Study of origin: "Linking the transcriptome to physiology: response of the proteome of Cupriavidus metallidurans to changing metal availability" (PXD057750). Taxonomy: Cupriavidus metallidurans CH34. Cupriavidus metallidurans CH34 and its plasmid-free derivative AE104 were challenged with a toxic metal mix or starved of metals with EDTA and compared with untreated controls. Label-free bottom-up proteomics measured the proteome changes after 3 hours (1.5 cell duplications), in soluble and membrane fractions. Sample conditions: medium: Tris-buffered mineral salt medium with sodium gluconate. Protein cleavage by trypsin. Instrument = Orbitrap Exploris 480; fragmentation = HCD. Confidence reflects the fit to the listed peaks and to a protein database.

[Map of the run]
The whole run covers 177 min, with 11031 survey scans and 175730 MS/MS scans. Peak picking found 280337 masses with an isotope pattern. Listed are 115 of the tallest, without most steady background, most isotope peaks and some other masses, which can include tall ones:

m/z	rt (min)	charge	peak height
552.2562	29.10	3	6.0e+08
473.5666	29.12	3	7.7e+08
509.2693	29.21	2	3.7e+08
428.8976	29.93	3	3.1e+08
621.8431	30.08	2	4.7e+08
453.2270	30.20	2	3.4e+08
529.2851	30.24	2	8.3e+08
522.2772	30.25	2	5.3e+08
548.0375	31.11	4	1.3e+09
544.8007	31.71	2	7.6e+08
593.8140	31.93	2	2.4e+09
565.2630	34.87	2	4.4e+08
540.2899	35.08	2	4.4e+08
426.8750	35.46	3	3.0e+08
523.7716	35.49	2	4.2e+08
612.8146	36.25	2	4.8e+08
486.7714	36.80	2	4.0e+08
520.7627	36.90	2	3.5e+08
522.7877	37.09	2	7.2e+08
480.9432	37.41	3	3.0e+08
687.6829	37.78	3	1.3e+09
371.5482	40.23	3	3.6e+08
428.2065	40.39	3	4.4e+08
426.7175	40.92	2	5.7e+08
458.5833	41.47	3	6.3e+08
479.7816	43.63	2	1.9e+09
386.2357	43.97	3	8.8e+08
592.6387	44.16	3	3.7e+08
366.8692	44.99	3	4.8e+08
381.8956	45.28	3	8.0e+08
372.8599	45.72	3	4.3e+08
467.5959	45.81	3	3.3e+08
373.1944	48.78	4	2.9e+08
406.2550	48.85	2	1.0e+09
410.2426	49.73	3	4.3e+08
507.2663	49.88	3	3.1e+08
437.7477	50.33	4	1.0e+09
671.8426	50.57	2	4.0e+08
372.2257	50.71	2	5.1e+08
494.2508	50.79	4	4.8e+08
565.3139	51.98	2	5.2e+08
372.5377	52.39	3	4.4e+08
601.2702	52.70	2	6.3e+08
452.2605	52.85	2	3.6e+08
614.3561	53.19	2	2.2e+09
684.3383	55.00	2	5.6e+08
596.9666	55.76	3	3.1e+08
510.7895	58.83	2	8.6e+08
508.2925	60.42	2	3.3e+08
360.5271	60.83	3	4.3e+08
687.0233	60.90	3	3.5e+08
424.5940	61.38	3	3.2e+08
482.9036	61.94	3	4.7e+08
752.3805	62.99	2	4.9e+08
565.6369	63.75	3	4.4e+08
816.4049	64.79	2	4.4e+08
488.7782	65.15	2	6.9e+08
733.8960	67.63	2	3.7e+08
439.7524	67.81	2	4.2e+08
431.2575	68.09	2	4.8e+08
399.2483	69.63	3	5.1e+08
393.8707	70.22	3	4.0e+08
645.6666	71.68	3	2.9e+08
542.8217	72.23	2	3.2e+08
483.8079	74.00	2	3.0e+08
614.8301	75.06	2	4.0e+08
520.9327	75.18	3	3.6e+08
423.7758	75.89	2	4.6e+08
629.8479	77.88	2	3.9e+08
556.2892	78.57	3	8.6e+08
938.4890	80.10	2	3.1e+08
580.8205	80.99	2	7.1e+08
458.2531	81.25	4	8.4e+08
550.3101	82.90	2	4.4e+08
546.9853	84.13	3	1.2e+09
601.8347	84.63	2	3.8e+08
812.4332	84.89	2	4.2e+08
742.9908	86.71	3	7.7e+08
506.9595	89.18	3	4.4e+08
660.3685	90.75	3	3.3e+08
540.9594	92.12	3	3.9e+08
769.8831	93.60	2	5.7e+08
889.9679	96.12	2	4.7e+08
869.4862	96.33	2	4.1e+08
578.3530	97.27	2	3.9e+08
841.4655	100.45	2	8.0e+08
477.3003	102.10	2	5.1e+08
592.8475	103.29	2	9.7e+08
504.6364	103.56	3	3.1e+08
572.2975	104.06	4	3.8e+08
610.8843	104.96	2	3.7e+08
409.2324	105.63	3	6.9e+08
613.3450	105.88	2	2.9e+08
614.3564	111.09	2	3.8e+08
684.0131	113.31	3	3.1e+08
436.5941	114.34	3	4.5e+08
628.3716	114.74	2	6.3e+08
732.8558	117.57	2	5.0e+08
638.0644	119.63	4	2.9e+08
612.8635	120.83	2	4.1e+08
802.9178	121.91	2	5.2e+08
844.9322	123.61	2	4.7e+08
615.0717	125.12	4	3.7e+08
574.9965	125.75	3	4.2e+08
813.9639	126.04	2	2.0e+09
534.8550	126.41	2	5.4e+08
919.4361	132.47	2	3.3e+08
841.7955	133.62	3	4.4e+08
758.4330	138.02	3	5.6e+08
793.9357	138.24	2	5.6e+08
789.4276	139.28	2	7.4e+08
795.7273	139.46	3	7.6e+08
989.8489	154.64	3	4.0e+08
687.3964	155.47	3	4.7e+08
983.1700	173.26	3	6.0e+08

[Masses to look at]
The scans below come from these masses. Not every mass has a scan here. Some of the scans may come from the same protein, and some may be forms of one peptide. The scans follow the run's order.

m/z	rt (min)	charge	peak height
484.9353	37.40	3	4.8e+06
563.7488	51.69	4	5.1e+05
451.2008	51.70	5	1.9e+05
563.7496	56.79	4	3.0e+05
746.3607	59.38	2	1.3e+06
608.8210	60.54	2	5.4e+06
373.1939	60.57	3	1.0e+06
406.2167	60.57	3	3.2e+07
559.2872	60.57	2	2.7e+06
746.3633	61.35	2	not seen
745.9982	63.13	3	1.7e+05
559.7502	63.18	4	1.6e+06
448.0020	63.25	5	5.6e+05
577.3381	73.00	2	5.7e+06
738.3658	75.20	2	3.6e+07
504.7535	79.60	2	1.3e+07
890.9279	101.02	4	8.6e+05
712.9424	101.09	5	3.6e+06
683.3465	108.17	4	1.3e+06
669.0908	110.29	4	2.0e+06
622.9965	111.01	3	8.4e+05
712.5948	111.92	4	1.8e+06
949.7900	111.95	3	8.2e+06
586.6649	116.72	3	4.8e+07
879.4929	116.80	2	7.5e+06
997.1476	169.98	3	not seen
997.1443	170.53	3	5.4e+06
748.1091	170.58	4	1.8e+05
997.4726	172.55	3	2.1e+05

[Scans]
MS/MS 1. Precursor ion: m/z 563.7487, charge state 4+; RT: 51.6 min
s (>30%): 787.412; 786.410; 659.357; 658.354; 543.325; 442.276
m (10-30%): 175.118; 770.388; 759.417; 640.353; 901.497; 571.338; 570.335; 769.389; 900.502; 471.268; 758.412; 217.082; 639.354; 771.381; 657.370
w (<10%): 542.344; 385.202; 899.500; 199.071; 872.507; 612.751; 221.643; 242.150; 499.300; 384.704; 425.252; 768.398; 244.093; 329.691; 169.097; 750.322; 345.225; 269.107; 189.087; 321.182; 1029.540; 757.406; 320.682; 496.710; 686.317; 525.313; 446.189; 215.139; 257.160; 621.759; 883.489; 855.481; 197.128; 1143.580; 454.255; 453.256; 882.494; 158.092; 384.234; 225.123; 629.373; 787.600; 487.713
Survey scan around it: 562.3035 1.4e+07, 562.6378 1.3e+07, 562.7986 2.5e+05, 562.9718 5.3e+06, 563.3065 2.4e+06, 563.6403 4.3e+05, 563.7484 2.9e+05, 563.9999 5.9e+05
Annotated peaks: 175.12 y1+; 750.32 y6+; 269.11 b2+; 446.19 b8++; 496.71 b9++; 621.76 b11++; 158.09 y1-NH3+; 686.32 y6-CH4SO+; 487.71 b9-H2O++; 612.75 b11-H2O++
Proposed sequence: HMHGFGSHTYSFINANM[Oxidation]ER - probable
From: catalase (katA, Q1LBL8)
Probably mixed in: RLNSVSELQDTPAVR, charge 3, m/z 562.30; its peaks: 345.23 y3+; 384.23 b3+; 442.28 y4+; 471.27 b4+; 543.33 y5+; 570.34 b5+; 657.37 b6+; 658.35 y6+; 786.41 b7+; 899.50 b8+

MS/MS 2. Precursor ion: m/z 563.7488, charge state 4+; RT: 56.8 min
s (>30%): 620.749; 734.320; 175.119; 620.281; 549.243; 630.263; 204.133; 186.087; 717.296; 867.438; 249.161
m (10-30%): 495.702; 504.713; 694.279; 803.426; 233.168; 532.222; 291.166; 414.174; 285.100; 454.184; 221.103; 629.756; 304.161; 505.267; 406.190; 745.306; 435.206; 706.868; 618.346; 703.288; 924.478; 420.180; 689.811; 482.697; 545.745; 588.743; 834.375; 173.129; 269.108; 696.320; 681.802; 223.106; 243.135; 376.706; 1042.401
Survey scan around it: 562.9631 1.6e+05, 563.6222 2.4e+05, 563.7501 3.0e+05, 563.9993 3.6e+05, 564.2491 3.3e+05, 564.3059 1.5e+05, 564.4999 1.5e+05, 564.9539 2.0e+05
Annotated peaks: 175.12 y1+; 304.16 y2+; 435.21 y3+; 549.24 y4+; 620.28 y5+; 734.32 y6+; 285.10 b2+; 454.18 b8++; 504.71 b9++; 629.76 b11++; 703.29 b12++; 532.22 y4-NH3+; 717.30 y6-NH3+; 221.10 b2-CH4SO+; 495.70 b9-H2O++; 620.75 b11-H2O++; 694.28 b12-H2O++; 186.09 int NA
Proposed sequence: HM[Oxidation]HGFGSHTYSFINANMER - confident
From: catalase (katA, Q1LBL8)

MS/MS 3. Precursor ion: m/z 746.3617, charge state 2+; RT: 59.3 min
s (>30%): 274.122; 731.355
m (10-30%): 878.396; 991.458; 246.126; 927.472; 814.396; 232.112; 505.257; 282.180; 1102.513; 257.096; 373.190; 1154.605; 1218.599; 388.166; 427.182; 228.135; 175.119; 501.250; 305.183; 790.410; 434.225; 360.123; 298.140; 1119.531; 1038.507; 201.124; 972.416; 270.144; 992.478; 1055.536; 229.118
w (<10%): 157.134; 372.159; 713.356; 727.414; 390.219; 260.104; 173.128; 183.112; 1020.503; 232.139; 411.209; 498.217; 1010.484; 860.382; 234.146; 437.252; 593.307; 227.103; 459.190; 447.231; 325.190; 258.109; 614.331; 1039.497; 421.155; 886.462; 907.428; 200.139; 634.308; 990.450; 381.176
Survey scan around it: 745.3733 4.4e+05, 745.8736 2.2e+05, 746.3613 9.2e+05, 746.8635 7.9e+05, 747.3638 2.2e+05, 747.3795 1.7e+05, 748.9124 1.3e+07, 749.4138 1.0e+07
Annotated peaks: 234.15 y2+; 305.18 y3+; 434.23 y4+; 505.26 y5+; 634.31 y6+; 731.36 y7+; 878.40 y8+; 991.46 y9+; 1119.53 y10+; 1218.60 y11+; 274.12 b2+; 373.19 b3+; 501.25 b4+; 614.33 b5+; 713.36 y7-H2O+; 814.40 y8-CH4SO+; 860.38 y8-H2O+; 927.47 y9-CH4SO+; 1055.54 y10-CH4SO+; 1102.51 y10-NH3+; 1154.61 y11-CH4SO+; 246.13 a2+; 200.14 int VQ-CO; 227.10 int PE; 228.14 int VQ; 232.11 int C[Carbamidomethyl]V-CO; 260.10 int C[Carbamidomethyl]V; 298.14 int PEA; 388.17 int C[Carbamidomethyl]VQ; 427.18 int PEAE; 498.22 int PEAEA
Proposed sequence: LC[Carbamidomethyl]VQIM[Oxidation]PEAEASK - confident
From: catalase (katA, Q1LBL8)

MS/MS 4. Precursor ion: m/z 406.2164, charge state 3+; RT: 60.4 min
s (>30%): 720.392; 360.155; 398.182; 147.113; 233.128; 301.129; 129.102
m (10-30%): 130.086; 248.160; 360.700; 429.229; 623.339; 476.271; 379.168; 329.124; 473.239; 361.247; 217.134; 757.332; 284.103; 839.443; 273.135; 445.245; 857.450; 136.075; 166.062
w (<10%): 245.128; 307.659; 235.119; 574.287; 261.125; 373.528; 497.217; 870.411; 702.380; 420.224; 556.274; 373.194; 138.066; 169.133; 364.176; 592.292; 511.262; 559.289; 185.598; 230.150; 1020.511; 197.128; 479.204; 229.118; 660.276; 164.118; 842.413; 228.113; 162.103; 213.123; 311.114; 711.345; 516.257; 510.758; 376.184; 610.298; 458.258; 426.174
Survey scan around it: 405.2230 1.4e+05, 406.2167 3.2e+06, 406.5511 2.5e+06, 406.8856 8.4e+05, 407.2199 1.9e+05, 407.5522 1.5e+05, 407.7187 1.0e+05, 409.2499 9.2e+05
Annotated peaks: 147.11 y1+; 248.16 y2+; 361.25 y3+; 476.27 y4+; 623.34 y5+; 720.39 y6+; 360.70 y6++; 857.45 y7+; 429.23 y7++; 1020.51 y8+; 510.76 y8++; 559.29 y9++; 373.19 y9+++; 197.13 b2+; 129.10 y1-H2O+; 130.09 y1-NH3+; 230.15 y2-H2O+; 458.26 y4-H2O+; 702.38 y6-H2O+; 839.44 y7-H2O+; 420.22 y7-H2O++; 169.13 a2+; 217.13 int PF-CO; 229.12 int DL; 233.13 int PY-CO; 235.12 int HP; 245.13 int PF; 261.13 int PY; 273.14 int YH-CO; 301.13 int YH; 360.16 int PFD; 376.18 int FDL; 398.18 int PYH; 473.24 int PFDL; 497.22 int HPFD; 574.29 int PFDLT; 757.33 int PYHPFD; 136.08 Imm-Y; 373.53 y9+++ M+1
Proposed sequence: VPYHPFDLTK - confident
From: catalase (katA, Q1LBL8)

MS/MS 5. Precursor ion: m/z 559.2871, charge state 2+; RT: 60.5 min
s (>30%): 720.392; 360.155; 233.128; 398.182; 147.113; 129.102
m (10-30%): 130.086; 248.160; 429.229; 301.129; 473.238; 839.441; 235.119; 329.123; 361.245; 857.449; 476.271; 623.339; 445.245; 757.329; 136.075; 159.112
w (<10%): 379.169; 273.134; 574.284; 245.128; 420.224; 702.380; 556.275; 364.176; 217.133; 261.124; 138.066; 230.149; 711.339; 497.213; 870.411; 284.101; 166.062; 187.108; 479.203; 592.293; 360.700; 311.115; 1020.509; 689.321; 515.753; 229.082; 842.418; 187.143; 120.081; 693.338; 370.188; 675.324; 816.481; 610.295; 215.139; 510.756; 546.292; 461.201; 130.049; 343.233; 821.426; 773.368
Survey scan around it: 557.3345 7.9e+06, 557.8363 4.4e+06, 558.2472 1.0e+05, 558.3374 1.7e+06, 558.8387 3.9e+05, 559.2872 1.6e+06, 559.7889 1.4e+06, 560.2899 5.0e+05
Relative to scan 4, the neutral mass is about 99.07 Da lighter. The two peak together, so the shorter may have broken off the longer in the ion source. The peaks in common include scan 4's y4+, y5+, y6+, y6++, y7+, y7++, y8+ and y8++.
Annotated peaks: 147.11 y1+; 248.16 y2+; 361.25 y3+; 476.27 y4+; 623.34 y5+; 720.39 y6+; 360.70 y6++; 857.45 y7+; 429.23 y7++; 1020.51 y8+; 510.76 y8++; 261.12 b2+; 398.18 b3+; 757.33 b6+; 379.17 b6++; 870.41 b7+; 129.10 y1-H2O+; 130.09 y1-NH3+; 230.15 y2-H2O+; 343.23 y3-H2O+; 702.38 y6-H2O+; 839.44 y7-H2O+; 420.22 y7-H2O++; 233.13 a2+; 370.19 a3+; 842.42 a7+; 187.14 int LT-CO; 215.14 int LT; 217.13 int PF-CO; 235.12 int HP; 245.13 int PF; 273.13 int YH-CO; 301.13 int YH; 360.16 int PFD; 473.24 int PFDL; 497.21 int HPFD; 574.28 int PFDLT; 120.08 Imm-F; 136.08 Imm-Y
Proposed sequence: PYHPFDLTK - confident
From: catalase (katA, Q1LBL8)

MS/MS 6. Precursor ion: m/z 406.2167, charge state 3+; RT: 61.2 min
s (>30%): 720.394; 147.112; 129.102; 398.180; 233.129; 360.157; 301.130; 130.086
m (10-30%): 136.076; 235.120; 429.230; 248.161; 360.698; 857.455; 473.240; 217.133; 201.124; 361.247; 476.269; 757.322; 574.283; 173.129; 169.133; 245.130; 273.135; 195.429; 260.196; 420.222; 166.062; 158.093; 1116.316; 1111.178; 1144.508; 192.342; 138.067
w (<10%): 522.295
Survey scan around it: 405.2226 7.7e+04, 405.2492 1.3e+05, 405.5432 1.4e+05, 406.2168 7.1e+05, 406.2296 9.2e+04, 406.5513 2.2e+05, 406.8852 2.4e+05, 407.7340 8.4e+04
Same precursor as scan 4. Recurring here: scan 4's y1+, y2+, y3+, y4+, y6+, y6++, y7+ and y7++.
Annotated peaks: 147.11 y1+; 248.16 y2+; 361.25 y3+; 476.27 y4+; 720.39 y6+; 360.70 y6++; 857.46 y7+; 429.23 y7++; 129.10 y1-H2O+; 130.09 y1-NH3+; 420.22 y7-H2O++; 169.13 a2+; 217.13 int PF-CO; 235.12 int HP; 245.13 int PF; 273.14 int YH-CO; 301.13 int YH; 360.16 int PFD; 398.18 int PYH; 473.24 int PFDL; 574.28 int PFDLT; 136.08 Imm-Y
Proposed sequence: VPYHPFDLTK - confident
From: catalase (katA, Q1LBL8)

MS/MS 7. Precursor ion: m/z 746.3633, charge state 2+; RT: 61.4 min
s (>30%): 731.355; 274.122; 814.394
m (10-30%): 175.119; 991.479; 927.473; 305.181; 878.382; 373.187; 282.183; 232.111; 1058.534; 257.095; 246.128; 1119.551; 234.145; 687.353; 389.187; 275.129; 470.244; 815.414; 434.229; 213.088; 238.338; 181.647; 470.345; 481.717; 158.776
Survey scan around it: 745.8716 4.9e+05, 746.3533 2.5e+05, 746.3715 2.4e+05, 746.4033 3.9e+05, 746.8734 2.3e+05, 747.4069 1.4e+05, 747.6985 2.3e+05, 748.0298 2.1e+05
Same precursor as scan 3, but 2 min later. The peaks in common include scan 3's b3+, y2+, y3+, y4+, y7+, y8+, y9+ and y10+.
Annotated peaks: 234.15 y2+; 305.18 y3+; 434.23 y4+; 731.36 y7+; 878.38 y8+; 991.48 y9+; 1119.55 y10+; 274.12 b2+; 373.19 b3+; 814.39 y8-CH4SO+; 927.47 y9-CH4SO+; 246.13 a2+; 389.19 int QIM[Oxidation]
Proposed sequence: LC[Carbamidomethyl]VQIM[Oxidation]PEAEASK - confident
From: catalase (katA, Q1LBL8)

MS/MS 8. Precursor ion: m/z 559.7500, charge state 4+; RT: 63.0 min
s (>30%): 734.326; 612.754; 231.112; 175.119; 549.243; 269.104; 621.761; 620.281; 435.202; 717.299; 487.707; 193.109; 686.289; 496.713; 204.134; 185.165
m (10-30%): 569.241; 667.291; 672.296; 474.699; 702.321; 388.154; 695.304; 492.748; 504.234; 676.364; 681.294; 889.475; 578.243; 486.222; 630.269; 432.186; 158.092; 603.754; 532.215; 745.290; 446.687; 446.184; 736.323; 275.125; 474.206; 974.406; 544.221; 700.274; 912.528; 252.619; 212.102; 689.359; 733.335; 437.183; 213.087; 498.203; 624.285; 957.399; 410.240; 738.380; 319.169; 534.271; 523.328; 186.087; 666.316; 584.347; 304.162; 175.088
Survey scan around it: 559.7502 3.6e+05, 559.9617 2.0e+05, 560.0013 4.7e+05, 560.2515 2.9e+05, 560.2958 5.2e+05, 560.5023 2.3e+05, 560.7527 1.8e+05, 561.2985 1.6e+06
Against scan 1, this peptide measures about 15.99 Da lighter. The peaks in common include scan 1's b2+, b8++, b9++, b11++ and y1+. Shifted by that mass: that scan's y6+ to 734.33.
Annotated peaks: 175.12 y1+; 304.16 y2+; 435.20 y3+; 549.24 y4+; 275.13 y4++; 620.28 y5+; 734.33 y6+; 269.10 b2+; 446.18 b8++; 496.71 b9++; 578.24 b10++; 621.76 b11++; 695.30 b12++; 158.09 y1-NH3+; 532.22 y4-NH3+; 717.30 y6-NH3+; 733.34 y12-NH3++; 388.15 b3-H2O+; 437.18 b8-H2O++; 974.41 b9-H2O+; 487.71 b9-H2O++; 569.24 b10-H2O++; 612.75 b11-H2O++; 686.29 b12-H2O++; 186.09 int NA; 446.69 b8++ M+1
Proposed sequence: HMHGFGSHTYSFINANMER - confident
From: catalase (katA, Q1LBL8)

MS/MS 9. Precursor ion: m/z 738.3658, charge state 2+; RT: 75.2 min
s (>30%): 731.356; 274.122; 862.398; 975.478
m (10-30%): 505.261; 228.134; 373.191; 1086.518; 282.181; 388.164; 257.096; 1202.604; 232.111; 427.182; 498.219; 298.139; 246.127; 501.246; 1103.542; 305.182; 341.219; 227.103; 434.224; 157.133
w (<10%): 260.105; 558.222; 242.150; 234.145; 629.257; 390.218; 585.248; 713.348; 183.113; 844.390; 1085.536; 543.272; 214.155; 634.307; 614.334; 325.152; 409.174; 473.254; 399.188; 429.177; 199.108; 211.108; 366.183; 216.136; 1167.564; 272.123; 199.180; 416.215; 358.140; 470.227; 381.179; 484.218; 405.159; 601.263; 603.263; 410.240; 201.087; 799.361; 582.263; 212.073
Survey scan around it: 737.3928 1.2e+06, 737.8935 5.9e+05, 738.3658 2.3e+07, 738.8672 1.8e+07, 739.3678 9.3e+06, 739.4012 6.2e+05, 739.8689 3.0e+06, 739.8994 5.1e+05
Relative to scan 3, this peptide measures about 15.99 Da lighter. The peaks in common include scan 3's b4+, b5+, y2+, y3+, y4+, y5+, y6+ and y7+. Moved by the same mass: scan 3's y8+ to 862.40, y9+ to 975.48, y10+ to 1103.54, y11+ to 1202.60.
Annotated peaks: 234.15 y2+; 305.18 y3+; 434.22 y4+; 505.26 y5+; 634.31 y6+; 731.36 y7+; 366.18 y7++; 862.40 y8+; 975.48 y9+; 1103.54 y10+; 1202.60 y11+; 274.12 b2+; 373.19 b3+; 501.25 b4+; 614.33 b5+; 216.14 y2-H2O+; 416.22 y4-H2O+; 713.35 y7-H2O+; 844.39 y8-H2O+; 1085.54 y10-H2O+; 1086.52 y10-NH3+; 543.27 y10-H2O++; 484.22 b4-NH3+; 246.13 a2+; 473.25 a4+; 199.11 int PE-CO; 201.09 int EA; 214.16 int QI-CO; 227.10 int PE; 228.13 int VQ; 232.11 int C[Carbamidomethyl]V-CO; 242.15 int QI; 260.11 int C[Carbamidomethyl]V; 272.12 int AEA; 298.14 int PEA; 341.22 int VQI; 388.16 int C[Carbamidomethyl]VQ; 427.18 int PEAE; 429.18 int MPEA; 498.22 int PEAEA; 585.25 int PEAEAS
Proposed sequence: LC[Carbamidomethyl]VQIMPEAEASK - confident
From: catalase (katA, Q1LBL8)

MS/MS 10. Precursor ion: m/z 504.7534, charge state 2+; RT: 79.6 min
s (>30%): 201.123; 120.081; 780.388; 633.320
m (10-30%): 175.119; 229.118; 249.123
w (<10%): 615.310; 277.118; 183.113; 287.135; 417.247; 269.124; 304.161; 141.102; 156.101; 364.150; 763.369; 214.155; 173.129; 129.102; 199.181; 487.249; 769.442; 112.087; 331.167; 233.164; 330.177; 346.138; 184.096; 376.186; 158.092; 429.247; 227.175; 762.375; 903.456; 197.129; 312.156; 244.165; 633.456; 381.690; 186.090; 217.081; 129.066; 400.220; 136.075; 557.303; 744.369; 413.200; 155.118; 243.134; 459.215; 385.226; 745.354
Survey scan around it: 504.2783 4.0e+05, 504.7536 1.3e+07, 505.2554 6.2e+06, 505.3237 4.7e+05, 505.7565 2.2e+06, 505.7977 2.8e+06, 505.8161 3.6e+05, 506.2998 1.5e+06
Annotated peaks: 175.12 y1+; 304.16 y2+; 417.25 y3+; 633.32 y5+; 780.39 y6+; 229.12 b2+; 376.19 b3+; 158.09 y1-NH3+; 287.14 y2-NH3+; 400.22 y3-NH3+; 487.25 y4-NH3+; 615.31 y5-H2O+; 762.38 y6-H2O+; 381.69 y6-H2O++; 201.12 a2+; 217.08 int ES; 243.13 int IE; 249.12 int FE-CO; 277.12 int FE; 346.14 int FES-H2O; 364.15 int FES; 112.09 Imm-R-NH3; 120.08 Imm-F
Proposed sequence: DLFESIER - confident
From: catalase (katA, Q1LBL8)

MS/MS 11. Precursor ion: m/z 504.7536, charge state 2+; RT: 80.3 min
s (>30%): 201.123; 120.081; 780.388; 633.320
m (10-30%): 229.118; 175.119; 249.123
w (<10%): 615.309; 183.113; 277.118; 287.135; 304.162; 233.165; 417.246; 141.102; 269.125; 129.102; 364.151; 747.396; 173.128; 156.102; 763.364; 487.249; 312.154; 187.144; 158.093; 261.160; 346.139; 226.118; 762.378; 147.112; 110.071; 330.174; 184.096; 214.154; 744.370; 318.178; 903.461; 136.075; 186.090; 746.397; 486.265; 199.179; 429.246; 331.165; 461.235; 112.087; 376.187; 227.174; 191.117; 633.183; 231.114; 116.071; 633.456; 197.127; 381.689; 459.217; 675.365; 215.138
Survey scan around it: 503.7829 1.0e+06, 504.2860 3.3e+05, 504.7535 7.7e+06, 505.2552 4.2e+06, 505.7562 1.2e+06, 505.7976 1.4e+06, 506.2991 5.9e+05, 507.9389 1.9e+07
Same precursor as scan 10. The peaks in common include that scan's b2+, b3+, y1+, y2+, y3+, y5+ and y6+.
Annotated peaks: 175.12 y1+; 304.16 y2+; 417.25 y3+; 633.32 y5+; 780.39 y6+; 229.12 b2+; 376.19 b3+; 158.09 y1-NH3+; 287.14 y2-NH3+; 486.27 y4-H2O+; 487.25 y4-NH3+; 615.31 y5-H2O+; 762.38 y6-H2O+; 763.36 y6-NH3+; 381.69 y6-H2O++; 201.12 a2+; 233.17 int LF-CO; 249.12 int FE-CO; 261.16 int LF; 277.12 int FE; 346.14 int FES-H2O; 364.15 int FES; 112.09 Imm-R-NH3; 120.08 Imm-F
Proposed sequence: DLFESIER - confident
From: catalase (katA, Q1LBL8)

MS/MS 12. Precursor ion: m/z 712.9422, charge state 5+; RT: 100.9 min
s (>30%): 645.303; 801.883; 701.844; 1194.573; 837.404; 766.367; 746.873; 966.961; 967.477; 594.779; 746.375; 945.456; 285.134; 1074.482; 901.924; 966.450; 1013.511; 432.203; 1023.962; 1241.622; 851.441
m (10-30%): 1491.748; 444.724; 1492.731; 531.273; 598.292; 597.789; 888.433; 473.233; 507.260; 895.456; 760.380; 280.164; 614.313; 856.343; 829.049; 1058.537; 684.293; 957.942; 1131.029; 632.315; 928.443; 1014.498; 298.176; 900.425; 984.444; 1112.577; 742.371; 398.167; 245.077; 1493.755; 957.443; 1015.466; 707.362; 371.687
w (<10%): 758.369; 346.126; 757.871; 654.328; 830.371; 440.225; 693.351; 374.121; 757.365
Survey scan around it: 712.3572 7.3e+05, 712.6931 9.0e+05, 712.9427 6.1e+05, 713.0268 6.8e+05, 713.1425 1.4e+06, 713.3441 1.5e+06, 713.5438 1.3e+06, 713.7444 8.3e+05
Annotated peaks: 594.78 y9++; 645.30 y10++; 701.84 y11++; 766.37 y12++; 801.88 y13++; 837.40 y14++; 901.92 y15++; 966.45 y16++; 1023.96 y17++; 1074.48 y18++; 1131.03 y19++; 285.13 b2+; 432.20 b3+; 531.27 b4+; 632.32 b5+; 760.38 b6+; 888.43 b7+; 444.72 b7++; 945.46 b8+; 473.23 b8++; 1058.54 b9+; 707.36 b12++; 757.37 y12-H2O++; 957.44 y16-H2O++; 957.94 y16-NH3++; 614.31 b5-H2O+; 742.37 b6-H2O+; 371.69 b6-H2O++; 928.44 b8-NH3+; 245.08 int DE; 346.13 int TDE; 374.12 int DEE; 757.87 y12-H2O++ M+1; 758.37 y12-H2O++ M+2
Proposed sequence: FHFVTQQGIQNLTDEEAAEITGQDREYHQR - confident
From: catalase (katA, Q1LBL8)
Probably mixed in: TTGSSPLPSIPLKGDYC[Carbamidomethyl]WR, charge 3, m/z 712.36; its peaks: 684.29 y4+; 856.34 y6+; 1194.57 y9+; 1491.75 y12+

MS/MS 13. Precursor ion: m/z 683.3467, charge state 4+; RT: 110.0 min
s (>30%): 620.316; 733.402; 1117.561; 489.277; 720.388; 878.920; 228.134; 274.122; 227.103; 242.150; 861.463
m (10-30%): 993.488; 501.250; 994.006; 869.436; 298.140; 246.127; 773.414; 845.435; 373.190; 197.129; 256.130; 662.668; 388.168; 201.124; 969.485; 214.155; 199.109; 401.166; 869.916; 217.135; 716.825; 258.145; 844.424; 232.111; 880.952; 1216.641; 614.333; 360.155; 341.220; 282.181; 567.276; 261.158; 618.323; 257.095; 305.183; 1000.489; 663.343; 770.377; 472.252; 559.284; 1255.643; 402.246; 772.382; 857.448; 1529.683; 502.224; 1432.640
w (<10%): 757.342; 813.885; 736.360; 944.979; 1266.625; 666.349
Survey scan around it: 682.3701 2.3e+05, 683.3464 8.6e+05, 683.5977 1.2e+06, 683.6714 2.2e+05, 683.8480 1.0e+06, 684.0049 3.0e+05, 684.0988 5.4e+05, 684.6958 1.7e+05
Annotated peaks: 720.39 y6+; 857.45 y7+; 1117.56 y9+; 559.28 y9++; 1216.64 y10+; 944.98 y16++; 993.49 y17++; 662.67 y17+++; 274.12 b2+; 373.19 b3+; 501.25 b4+; 614.33 b5+; 246.13 a2+; 298.14 int PEA; 341.22 int VQI; 360.16 int PFD; 401.17 int EAEA
Proposed sequence: LC[Carbamidomethyl]VQIMPEAEASK[Carbamidomethyl]VPYHPFDLTK - unlikely
From: catalase (katA, Q1LBL8), if the peptide is right

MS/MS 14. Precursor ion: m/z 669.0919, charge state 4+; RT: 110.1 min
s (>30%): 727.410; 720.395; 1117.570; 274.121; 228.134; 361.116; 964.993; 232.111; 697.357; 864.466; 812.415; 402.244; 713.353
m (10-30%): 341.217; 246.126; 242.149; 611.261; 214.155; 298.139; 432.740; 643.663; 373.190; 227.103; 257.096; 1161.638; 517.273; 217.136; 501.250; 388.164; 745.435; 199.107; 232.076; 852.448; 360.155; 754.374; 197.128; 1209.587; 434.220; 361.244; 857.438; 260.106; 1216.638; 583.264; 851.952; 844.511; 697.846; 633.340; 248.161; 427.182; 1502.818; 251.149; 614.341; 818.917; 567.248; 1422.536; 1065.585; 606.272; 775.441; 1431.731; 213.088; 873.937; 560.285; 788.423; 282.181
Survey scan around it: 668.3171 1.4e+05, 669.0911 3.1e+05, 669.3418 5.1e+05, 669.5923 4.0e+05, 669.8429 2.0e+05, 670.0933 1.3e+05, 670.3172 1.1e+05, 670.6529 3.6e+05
Compared with scan 9, the neutral mass is about 1197.62 Da heavier. Recurring here: that scan's b2+, b3+, b4+ and b5+. Shifted by that mass, divided by the ion's charge: scan 9's y3+ to 1502.82 (y13+ here), y7++ to 964.99 (y17++ here).
Annotated peaks: 248.16 y2+; 361.24 y3+; 720.40 y6+; 1117.57 y9+; 1216.64 y10+; 1502.82 y13+; 851.95 y15++; 964.99 y17++; 643.66 y17+++; 274.12 b2+; 373.19 b3+; 501.25 b4+; 614.34 b5+; 818.92 b15-NH3++; 246.13 a2+; 298.14 int PEA; 341.22 int VQI; 360.16 int PFD; 388.16 int C[Carbamidomethyl]VQ; 427.18 int PEAE; 852.45 y15++ M+1
Proposed sequence: LC[Carbamidomethyl]VQIMPEAEASKVPYHPFDLTK - confident
From: catalase (katA, Q1LBL8)

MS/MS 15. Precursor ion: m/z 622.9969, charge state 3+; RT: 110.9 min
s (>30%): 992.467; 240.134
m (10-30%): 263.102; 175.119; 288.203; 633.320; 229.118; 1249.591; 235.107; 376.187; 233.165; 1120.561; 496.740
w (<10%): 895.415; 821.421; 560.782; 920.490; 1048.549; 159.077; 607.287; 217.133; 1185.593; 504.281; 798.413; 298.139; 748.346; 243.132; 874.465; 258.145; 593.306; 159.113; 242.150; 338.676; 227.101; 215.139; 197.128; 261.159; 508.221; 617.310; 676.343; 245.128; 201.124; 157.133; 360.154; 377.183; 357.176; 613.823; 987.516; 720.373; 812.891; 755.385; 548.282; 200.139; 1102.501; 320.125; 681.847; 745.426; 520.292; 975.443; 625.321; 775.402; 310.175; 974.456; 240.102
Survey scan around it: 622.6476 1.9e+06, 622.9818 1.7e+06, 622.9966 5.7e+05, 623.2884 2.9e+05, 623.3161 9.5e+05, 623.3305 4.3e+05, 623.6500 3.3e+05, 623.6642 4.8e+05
Annotated peaks: 175.12 y1+; 377.18 y3+; 508.22 y4+; 607.29 y5+; 720.37 y6+; 821.42 y7+; 920.49 y8+; 1048.55 y9+; 1185.59 y10+; 593.31 y10++; 798.41 y14++; 159.08 b2+; 360.15 y3-NH3+; 874.47 y16-H2O++; 298.14 int PEA; 548.28 int PEALH; 676.34 int PEALHQ
Proposed sequence: TGLPEALHQVTIVMSDR - confident
From: catalase (katA, Q1LBL8)

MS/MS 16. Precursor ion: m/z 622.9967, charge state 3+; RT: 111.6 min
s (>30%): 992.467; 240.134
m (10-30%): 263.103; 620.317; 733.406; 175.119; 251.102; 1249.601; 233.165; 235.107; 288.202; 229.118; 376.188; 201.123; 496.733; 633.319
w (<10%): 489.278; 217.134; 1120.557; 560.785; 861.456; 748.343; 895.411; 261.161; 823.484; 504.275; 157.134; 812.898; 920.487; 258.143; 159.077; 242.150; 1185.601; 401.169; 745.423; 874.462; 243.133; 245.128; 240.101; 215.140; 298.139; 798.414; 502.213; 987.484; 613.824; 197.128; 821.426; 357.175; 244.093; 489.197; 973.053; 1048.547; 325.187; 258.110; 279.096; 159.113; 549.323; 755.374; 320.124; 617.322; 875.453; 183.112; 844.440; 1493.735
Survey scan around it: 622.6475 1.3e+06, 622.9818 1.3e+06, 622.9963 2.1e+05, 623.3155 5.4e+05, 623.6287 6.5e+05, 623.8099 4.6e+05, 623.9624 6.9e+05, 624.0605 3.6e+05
The same precursor as scan 15. The peaks in common include that scan's b2+, y1+, y7+, y8+, y9+, y10+ and y14++.
Annotated peaks: 175.12 y1+; 821.43 y7+; 920.49 y8+; 1048.55 y9+; 1185.60 y10+; 798.41 y14++; 159.08 b2+; 874.46 y16-H2O++; 617.32 prec-NH3+++
Proposed sequence: TGLPEALHQVTIVMSDR - probable
From: catalase (katA, Q1LBL8)

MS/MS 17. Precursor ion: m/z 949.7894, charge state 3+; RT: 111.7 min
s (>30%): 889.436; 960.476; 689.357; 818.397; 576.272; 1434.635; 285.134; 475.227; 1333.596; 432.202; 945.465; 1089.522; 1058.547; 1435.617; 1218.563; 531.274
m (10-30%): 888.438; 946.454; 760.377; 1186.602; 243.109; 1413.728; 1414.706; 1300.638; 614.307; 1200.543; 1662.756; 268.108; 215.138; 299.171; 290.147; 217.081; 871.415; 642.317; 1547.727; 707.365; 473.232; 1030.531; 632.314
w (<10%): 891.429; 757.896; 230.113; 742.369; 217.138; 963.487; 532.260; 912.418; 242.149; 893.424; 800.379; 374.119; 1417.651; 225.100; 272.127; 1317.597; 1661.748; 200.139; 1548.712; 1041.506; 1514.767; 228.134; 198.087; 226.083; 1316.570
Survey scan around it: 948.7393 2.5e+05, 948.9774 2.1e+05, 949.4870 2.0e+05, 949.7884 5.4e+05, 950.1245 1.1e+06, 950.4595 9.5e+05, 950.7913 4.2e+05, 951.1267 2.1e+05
Against scan 12, the neutral mass is about 713.33 Da lighter. Shared peaks include scan 12's b4+, b5+, b6+, b7+, b8+, b8++, b9+ and b12++.
Annotated peaks: 290.15 y2+; 475.23 y4+; 576.27 y5+; 689.36 y6+; 818.40 y7+; 889.44 y8+; 960.48 y9+; 1089.52 y10+; 1218.56 y11+; 1333.60 y12+; 1434.64 y13+; 1547.73 y14+; 1661.75 y15+; 285.13 b2+; 432.20 b3+; 531.27 b4+; 632.31 b5+; 760.38 b6+; 888.44 b7+; 945.47 b8+; 473.23 b8++; 1058.55 b9+; 1186.60 b10+; 1300.64 b11+; 1413.73 b12+; 707.37 b12++; 1514.77 b13+; 757.90 b13++; 800.38 y7-H2O+; 1200.54 y11-H2O+; 1316.57 y12-NH3+; 614.31 b5-H2O+; 742.37 b6-H2O+; 871.42 b7-NH3+; 1041.51 b9-NH3+; 642.32 b11-NH3++; 200.14 int NL-CO; 215.14 int LT; 217.08 int TD; 228.13 int NL; 230.11 int TQ; 242.15 int IQ; 243.11 int QN; 272.13 int EAA; 299.17 int QGI; 374.12 int DEE; 1662.76 y15+ M+1
Proposed sequence: FHFVTQQGIQNLTDEEAAEITGQDR - confident
From: catalase (katA, Q1LBL8)

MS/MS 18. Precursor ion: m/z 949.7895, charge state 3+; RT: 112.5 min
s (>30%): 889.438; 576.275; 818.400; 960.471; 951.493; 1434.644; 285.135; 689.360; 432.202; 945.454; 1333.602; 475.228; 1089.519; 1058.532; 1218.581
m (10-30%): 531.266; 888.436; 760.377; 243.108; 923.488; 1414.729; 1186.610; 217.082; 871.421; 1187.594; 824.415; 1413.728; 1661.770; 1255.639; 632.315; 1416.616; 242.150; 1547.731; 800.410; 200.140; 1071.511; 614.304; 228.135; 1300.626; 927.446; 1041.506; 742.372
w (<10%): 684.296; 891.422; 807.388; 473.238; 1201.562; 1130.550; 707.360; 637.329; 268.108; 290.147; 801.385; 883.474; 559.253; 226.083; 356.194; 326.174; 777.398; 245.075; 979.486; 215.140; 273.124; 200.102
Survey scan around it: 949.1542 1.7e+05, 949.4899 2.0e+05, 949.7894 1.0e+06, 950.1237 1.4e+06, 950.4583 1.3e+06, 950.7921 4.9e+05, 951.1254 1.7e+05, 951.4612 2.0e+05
The same precursor as scan 17. The peaks in common include scan 17's y8+, y9+, y10+, y11+, y12+, y13+, y14+ and y15+.
Annotated peaks: 290.15 y2+; 475.23 y4+; 576.28 y5+; 689.36 y6+; 818.40 y7+; 889.44 y8+; 960.47 y9+; 1089.52 y10+; 1218.58 y11+; 1333.60 y12+; 1434.64 y13+; 1547.73 y14+; 1661.77 y15+; 285.14 b2+; 432.20 b3+; 531.27 b4+; 632.32 b5+; 760.38 b6+; 888.44 b7+; 945.45 b8+; 473.24 b8++; 1058.53 b9+; 1186.61 b10+; 1300.63 b11+; 1413.73 b12+; 707.36 b12++; 273.12 y2-NH3+; 559.25 y5-NH3+; 801.39 y7-NH3+; 1071.51 y10-H2O+; 1416.62 y13-H2O+; 614.30 b5-H2O+; 742.37 b6-H2O+; 871.42 b7-NH3+; 927.45 b8-H2O+; 1041.51 b9-NH3+; 200.14 int NL-CO; 215.14 int LT; 217.08 int TD; 228.14 int NL; 242.15 int IQ; 243.11 int QN; 245.08 int DE; 356.19 int IQN; 1414.73 b12+ M+1
Proposed sequence: FHFVTQQGIQNLTDEEAAEITGQDR - confident
From: catalase (katA, Q1LBL8)

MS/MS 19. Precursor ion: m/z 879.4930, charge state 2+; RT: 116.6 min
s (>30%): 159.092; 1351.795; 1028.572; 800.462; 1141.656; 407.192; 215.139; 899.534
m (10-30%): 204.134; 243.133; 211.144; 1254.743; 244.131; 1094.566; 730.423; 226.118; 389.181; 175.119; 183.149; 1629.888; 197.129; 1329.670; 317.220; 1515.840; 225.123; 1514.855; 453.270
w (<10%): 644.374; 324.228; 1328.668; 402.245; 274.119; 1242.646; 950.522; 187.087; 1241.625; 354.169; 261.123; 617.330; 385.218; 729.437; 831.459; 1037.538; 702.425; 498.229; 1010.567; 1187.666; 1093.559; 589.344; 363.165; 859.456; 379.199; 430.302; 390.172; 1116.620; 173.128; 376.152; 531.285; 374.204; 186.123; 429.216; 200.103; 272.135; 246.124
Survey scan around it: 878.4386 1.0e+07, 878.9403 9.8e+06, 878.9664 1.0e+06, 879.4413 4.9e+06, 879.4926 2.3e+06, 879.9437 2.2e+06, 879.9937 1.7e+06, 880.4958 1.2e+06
Annotated peaks: 175.12 y1+; 402.25 y3+; 531.29 y4+; 644.37 y5+; 800.46 y7+; 899.53 y8+; 1028.57 y9+; 1141.66 y10+; 1254.74 y11+; 1351.80 y12+; 1514.86 y13+; 1629.89 y14+; 244.13 b2+; 407.19 b3+; 617.33 b5+; 859.46 b7+; 272.14 y2-NH3+; 385.22 y3-NH3+; 1010.57 y9-H2O+; 226.12 b2-H2O+; 389.18 b3-H2O+; 379.20 a3+; 831.46 a7+; 183.15 int PL-CO; 211.14 int PL; 261.12 int YP; 324.23 int PLI; 376.15 int DYP; 453.27 int PLIE
Proposed sequence: KDYPLIEVGVLELNR - confident
From: catalase (katA, Q1LBL8)
Probably mixed in: EIWSFGSGYGGNALLGK, charge 2, m/z 878.44; its peaks: 204.13 y2+; 243.13 b2+; 317.22 y3+; 429.22 b3+; 430.30 y4+; 1093.56 y12+

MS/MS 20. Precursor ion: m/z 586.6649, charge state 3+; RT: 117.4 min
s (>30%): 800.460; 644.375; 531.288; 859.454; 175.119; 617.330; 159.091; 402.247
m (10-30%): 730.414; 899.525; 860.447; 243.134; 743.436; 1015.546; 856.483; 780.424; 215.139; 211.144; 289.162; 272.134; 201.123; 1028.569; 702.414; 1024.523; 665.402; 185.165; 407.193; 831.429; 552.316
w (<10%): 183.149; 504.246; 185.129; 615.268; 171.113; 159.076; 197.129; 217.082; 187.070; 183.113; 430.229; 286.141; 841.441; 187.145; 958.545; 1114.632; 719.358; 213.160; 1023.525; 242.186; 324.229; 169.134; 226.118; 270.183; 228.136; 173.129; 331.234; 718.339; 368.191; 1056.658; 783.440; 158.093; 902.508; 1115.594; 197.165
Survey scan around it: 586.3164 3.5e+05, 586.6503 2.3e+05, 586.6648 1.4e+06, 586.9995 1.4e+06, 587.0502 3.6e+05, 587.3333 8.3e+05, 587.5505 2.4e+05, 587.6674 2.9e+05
The same neutral mass as scan 19, at another charge. The peaks in common include that scan's b7+, y1+, y3+, y4+, y5+, y7+, y8+ and y9+.
Annotated peaks: 175.12 y1+; 289.16 y2+; 402.25 y3+; 531.29 y4+; 644.38 y5+; 743.44 y6+; 800.46 y7+; 899.53 y8+; 1028.57 y9+; 407.19 b3+; 504.25 b4+; 617.33 b5+; 730.41 b6+; 859.45 b7+; 430.23 b7++; 1015.55 b9+; 158.09 y1-NH3+; 272.13 y2-NH3+; 783.44 y7-NH3+; 226.12 b2-H2O+; 841.44 b7-H2O+; 702.41 a6+; 183.15 int PL-CO; 185.17 int VL-CO; 211.14 int PL; 213.16 int VL; 215.14 int IE-CO; 228.14 int LN; 243.13 int IE; 270.18 int GVL; 286.14 int EVG; 324.23 int PLI
Proposed sequence: KDYPLIEVGVLELNR - confident
From: catalase (katA, Q1LBL8)

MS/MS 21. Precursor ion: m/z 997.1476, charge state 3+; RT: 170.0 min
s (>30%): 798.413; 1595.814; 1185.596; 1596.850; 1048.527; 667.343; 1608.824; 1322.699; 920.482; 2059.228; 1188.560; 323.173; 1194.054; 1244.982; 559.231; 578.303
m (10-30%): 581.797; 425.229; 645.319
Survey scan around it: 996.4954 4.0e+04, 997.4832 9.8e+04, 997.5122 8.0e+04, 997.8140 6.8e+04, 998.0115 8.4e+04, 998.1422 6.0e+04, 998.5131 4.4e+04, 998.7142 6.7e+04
Relative to scan 15, the neutral mass is about 1122.45 Da heavier. The peaks in common include that scan's y8+, y9+, y10+ and y14++.
Annotated peaks: 920.48 y8+; 1048.53 y9+; 1185.60 y10+; 1595.81 y14+; 798.41 y14++
Proposed sequence: SAESNWDFWTGLPEALHQVTIVMSDR - possible
From: catalase (katA, Q1LBL8), if the peptide is right

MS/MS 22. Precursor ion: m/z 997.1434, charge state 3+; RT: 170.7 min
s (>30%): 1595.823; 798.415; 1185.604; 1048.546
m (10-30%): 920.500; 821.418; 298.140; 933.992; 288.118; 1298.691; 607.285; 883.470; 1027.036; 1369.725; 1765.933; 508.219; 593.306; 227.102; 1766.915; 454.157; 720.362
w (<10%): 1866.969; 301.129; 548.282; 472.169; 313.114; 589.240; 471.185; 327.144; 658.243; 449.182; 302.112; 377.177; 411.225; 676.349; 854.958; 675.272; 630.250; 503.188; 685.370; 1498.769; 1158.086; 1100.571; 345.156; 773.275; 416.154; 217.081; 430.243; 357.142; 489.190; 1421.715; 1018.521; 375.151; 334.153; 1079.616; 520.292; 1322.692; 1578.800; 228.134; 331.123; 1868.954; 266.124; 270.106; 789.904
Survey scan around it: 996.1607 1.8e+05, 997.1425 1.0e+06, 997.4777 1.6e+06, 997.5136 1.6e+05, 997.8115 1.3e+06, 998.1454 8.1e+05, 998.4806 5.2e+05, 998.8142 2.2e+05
Compared with scan 15, this peptide measures about 1122.44 Da heavier. Shared peaks include that scan's y4+, y5+, y6+, y7+, y9+, y10+, y10++ and y14++.
Annotated peaks: 377.18 y3+; 508.22 y4+; 607.29 y5+; 720.36 y6+; 821.42 y7+; 1048.55 y9+; 1185.60 y10+; 593.31 y10++; 1298.69 y11+; 1369.73 y12+; 685.37 y12++; 1498.77 y13+; 1595.82 y14+; 798.42 y14++; 854.96 y15++; 1765.93 y16+; 883.47 y16++; 1866.97 y17+; 933.99 y17++; 1027.04 y18++; 1100.57 y19++; 1158.09 y20++; 288.12 b3+; 375.15 b4+; 489.19 b5+; 675.27 b6+; 1578.80 y14-NH3+; 789.90 y14-NH3++; 1018.52 y18-NH3++; 270.11 b3-H2O+; 357.14 b4-H2O+; 471.19 b5-H2O+; 472.17 b5-NH3+; 658.24 b6-NH3+; 773.28 b7-NH3+; 217.08 int ES; 227.10 int PE; 228.13 int QV; 266.12 int HQ; 298.14 int PEA; 301.13 int NW; 302.11 int WD; 313.11 int ESN-H2O; 327.14 int WTG-H2O; 331.12 int ESN; 334.15 int FW; 345.16 int WTG; 411.23 int LPEA; 416.15 int NWD; 449.18 int WDF; 503.19 int SNWD; 548.28 int PEALH
Proposed sequence: SAESNWDFWTGLPEALHQVTIVMSDR - confident
From: catalase (katA, Q1LBL8)

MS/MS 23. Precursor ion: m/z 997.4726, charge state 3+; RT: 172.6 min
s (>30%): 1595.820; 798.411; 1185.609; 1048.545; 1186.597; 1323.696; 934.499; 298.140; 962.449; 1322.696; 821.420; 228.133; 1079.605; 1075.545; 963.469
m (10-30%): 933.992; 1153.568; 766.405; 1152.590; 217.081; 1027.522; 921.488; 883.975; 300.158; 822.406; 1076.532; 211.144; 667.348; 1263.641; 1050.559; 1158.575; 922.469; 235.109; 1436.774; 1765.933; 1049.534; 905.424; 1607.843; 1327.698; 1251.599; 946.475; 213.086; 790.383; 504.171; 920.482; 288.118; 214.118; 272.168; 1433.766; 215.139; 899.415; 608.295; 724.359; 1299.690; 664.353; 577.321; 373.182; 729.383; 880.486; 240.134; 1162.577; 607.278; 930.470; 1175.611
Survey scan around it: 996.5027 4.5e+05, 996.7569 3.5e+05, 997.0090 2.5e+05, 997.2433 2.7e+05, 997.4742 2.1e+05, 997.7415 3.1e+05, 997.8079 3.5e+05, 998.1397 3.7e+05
Annotated peaks: none
Proposed sequence: no peptide assigned

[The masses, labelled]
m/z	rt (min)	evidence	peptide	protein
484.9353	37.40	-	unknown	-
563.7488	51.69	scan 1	HMHGFGSHTYSFINANM[Oxidation]ER	katA
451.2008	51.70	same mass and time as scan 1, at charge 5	HMHGFGSHTYSFINANM[Oxidation]ER	katA
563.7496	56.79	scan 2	HM[Oxidation]HGFGSHTYSFINANMER	katA
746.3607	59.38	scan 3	LC[Carbamidomethyl]VQIM[Oxidation]PEAEASK	katA
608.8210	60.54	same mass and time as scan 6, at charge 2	VPYHPFDLTK	katA
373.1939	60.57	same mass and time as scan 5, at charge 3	PYHPFDLTK	katA
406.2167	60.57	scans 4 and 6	VPYHPFDLTK	katA
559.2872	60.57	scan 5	PYHPFDLTK	katA
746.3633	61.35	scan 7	LC[Carbamidomethyl]VQIM[Oxidation]PEAEASK	katA
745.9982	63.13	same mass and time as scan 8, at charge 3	HMHGFGSHTYSFINANMER	katA
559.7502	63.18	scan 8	HMHGFGSHTYSFINANMER	katA
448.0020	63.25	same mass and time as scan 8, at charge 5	HMHGFGSHTYSFINANMER	katA
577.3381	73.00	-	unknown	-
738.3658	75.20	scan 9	LC[Carbamidomethyl]VQIMPEAEASK	katA
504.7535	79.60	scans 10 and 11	DLFESIER	katA
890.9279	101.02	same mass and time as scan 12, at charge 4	FHFVTQQGIQNLTDEEAAEITGQDREYHQR	katA
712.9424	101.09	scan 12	FHFVTQQGIQNLTDEEAAEITGQDREYHQR	katA
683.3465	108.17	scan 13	LC[Carbamidomethyl]VQIMPEAEASK[Carbamidomethyl]VPYHPFDLTK (only a guess)	katA, if the peptide is right
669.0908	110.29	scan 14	LC[Carbamidomethyl]VQIMPEAEASKVPYHPFDLTK	katA
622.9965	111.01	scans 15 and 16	TGLPEALHQVTIVMSDR	katA
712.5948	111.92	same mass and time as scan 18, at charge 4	FHFVTQQGIQNLTDEEAAEITGQDR	katA
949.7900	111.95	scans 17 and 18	FHFVTQQGIQNLTDEEAAEITGQDR	katA
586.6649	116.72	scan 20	KDYPLIEVGVLELNR	katA
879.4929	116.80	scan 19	KDYPLIEVGVLELNR	katA
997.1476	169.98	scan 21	SAESNWDFWTGLPEALHQVTIVMSDR (uncertain)	katA, if the peptide is right
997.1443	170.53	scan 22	SAESNWDFWTGLPEALHQVTIVMSDR	katA
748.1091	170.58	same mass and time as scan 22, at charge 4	SAESNWDFWTGLPEALHQVTIVMSDR	katA
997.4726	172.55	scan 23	unknown	-

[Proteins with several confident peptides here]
- Scans 1, 2, 3, 4, 5, 6, 7, 8, 9, 10, 11, 12, 14, 15, 16, 17, 18, 19, 20 and 22: 11 peptides of catalase (katA, Q1LBL8). These scans cover residues 155-180, 188-206, 211-248, 256-278 and 283-297 of its 481 residues. Scans 13 and 21 may belong here too.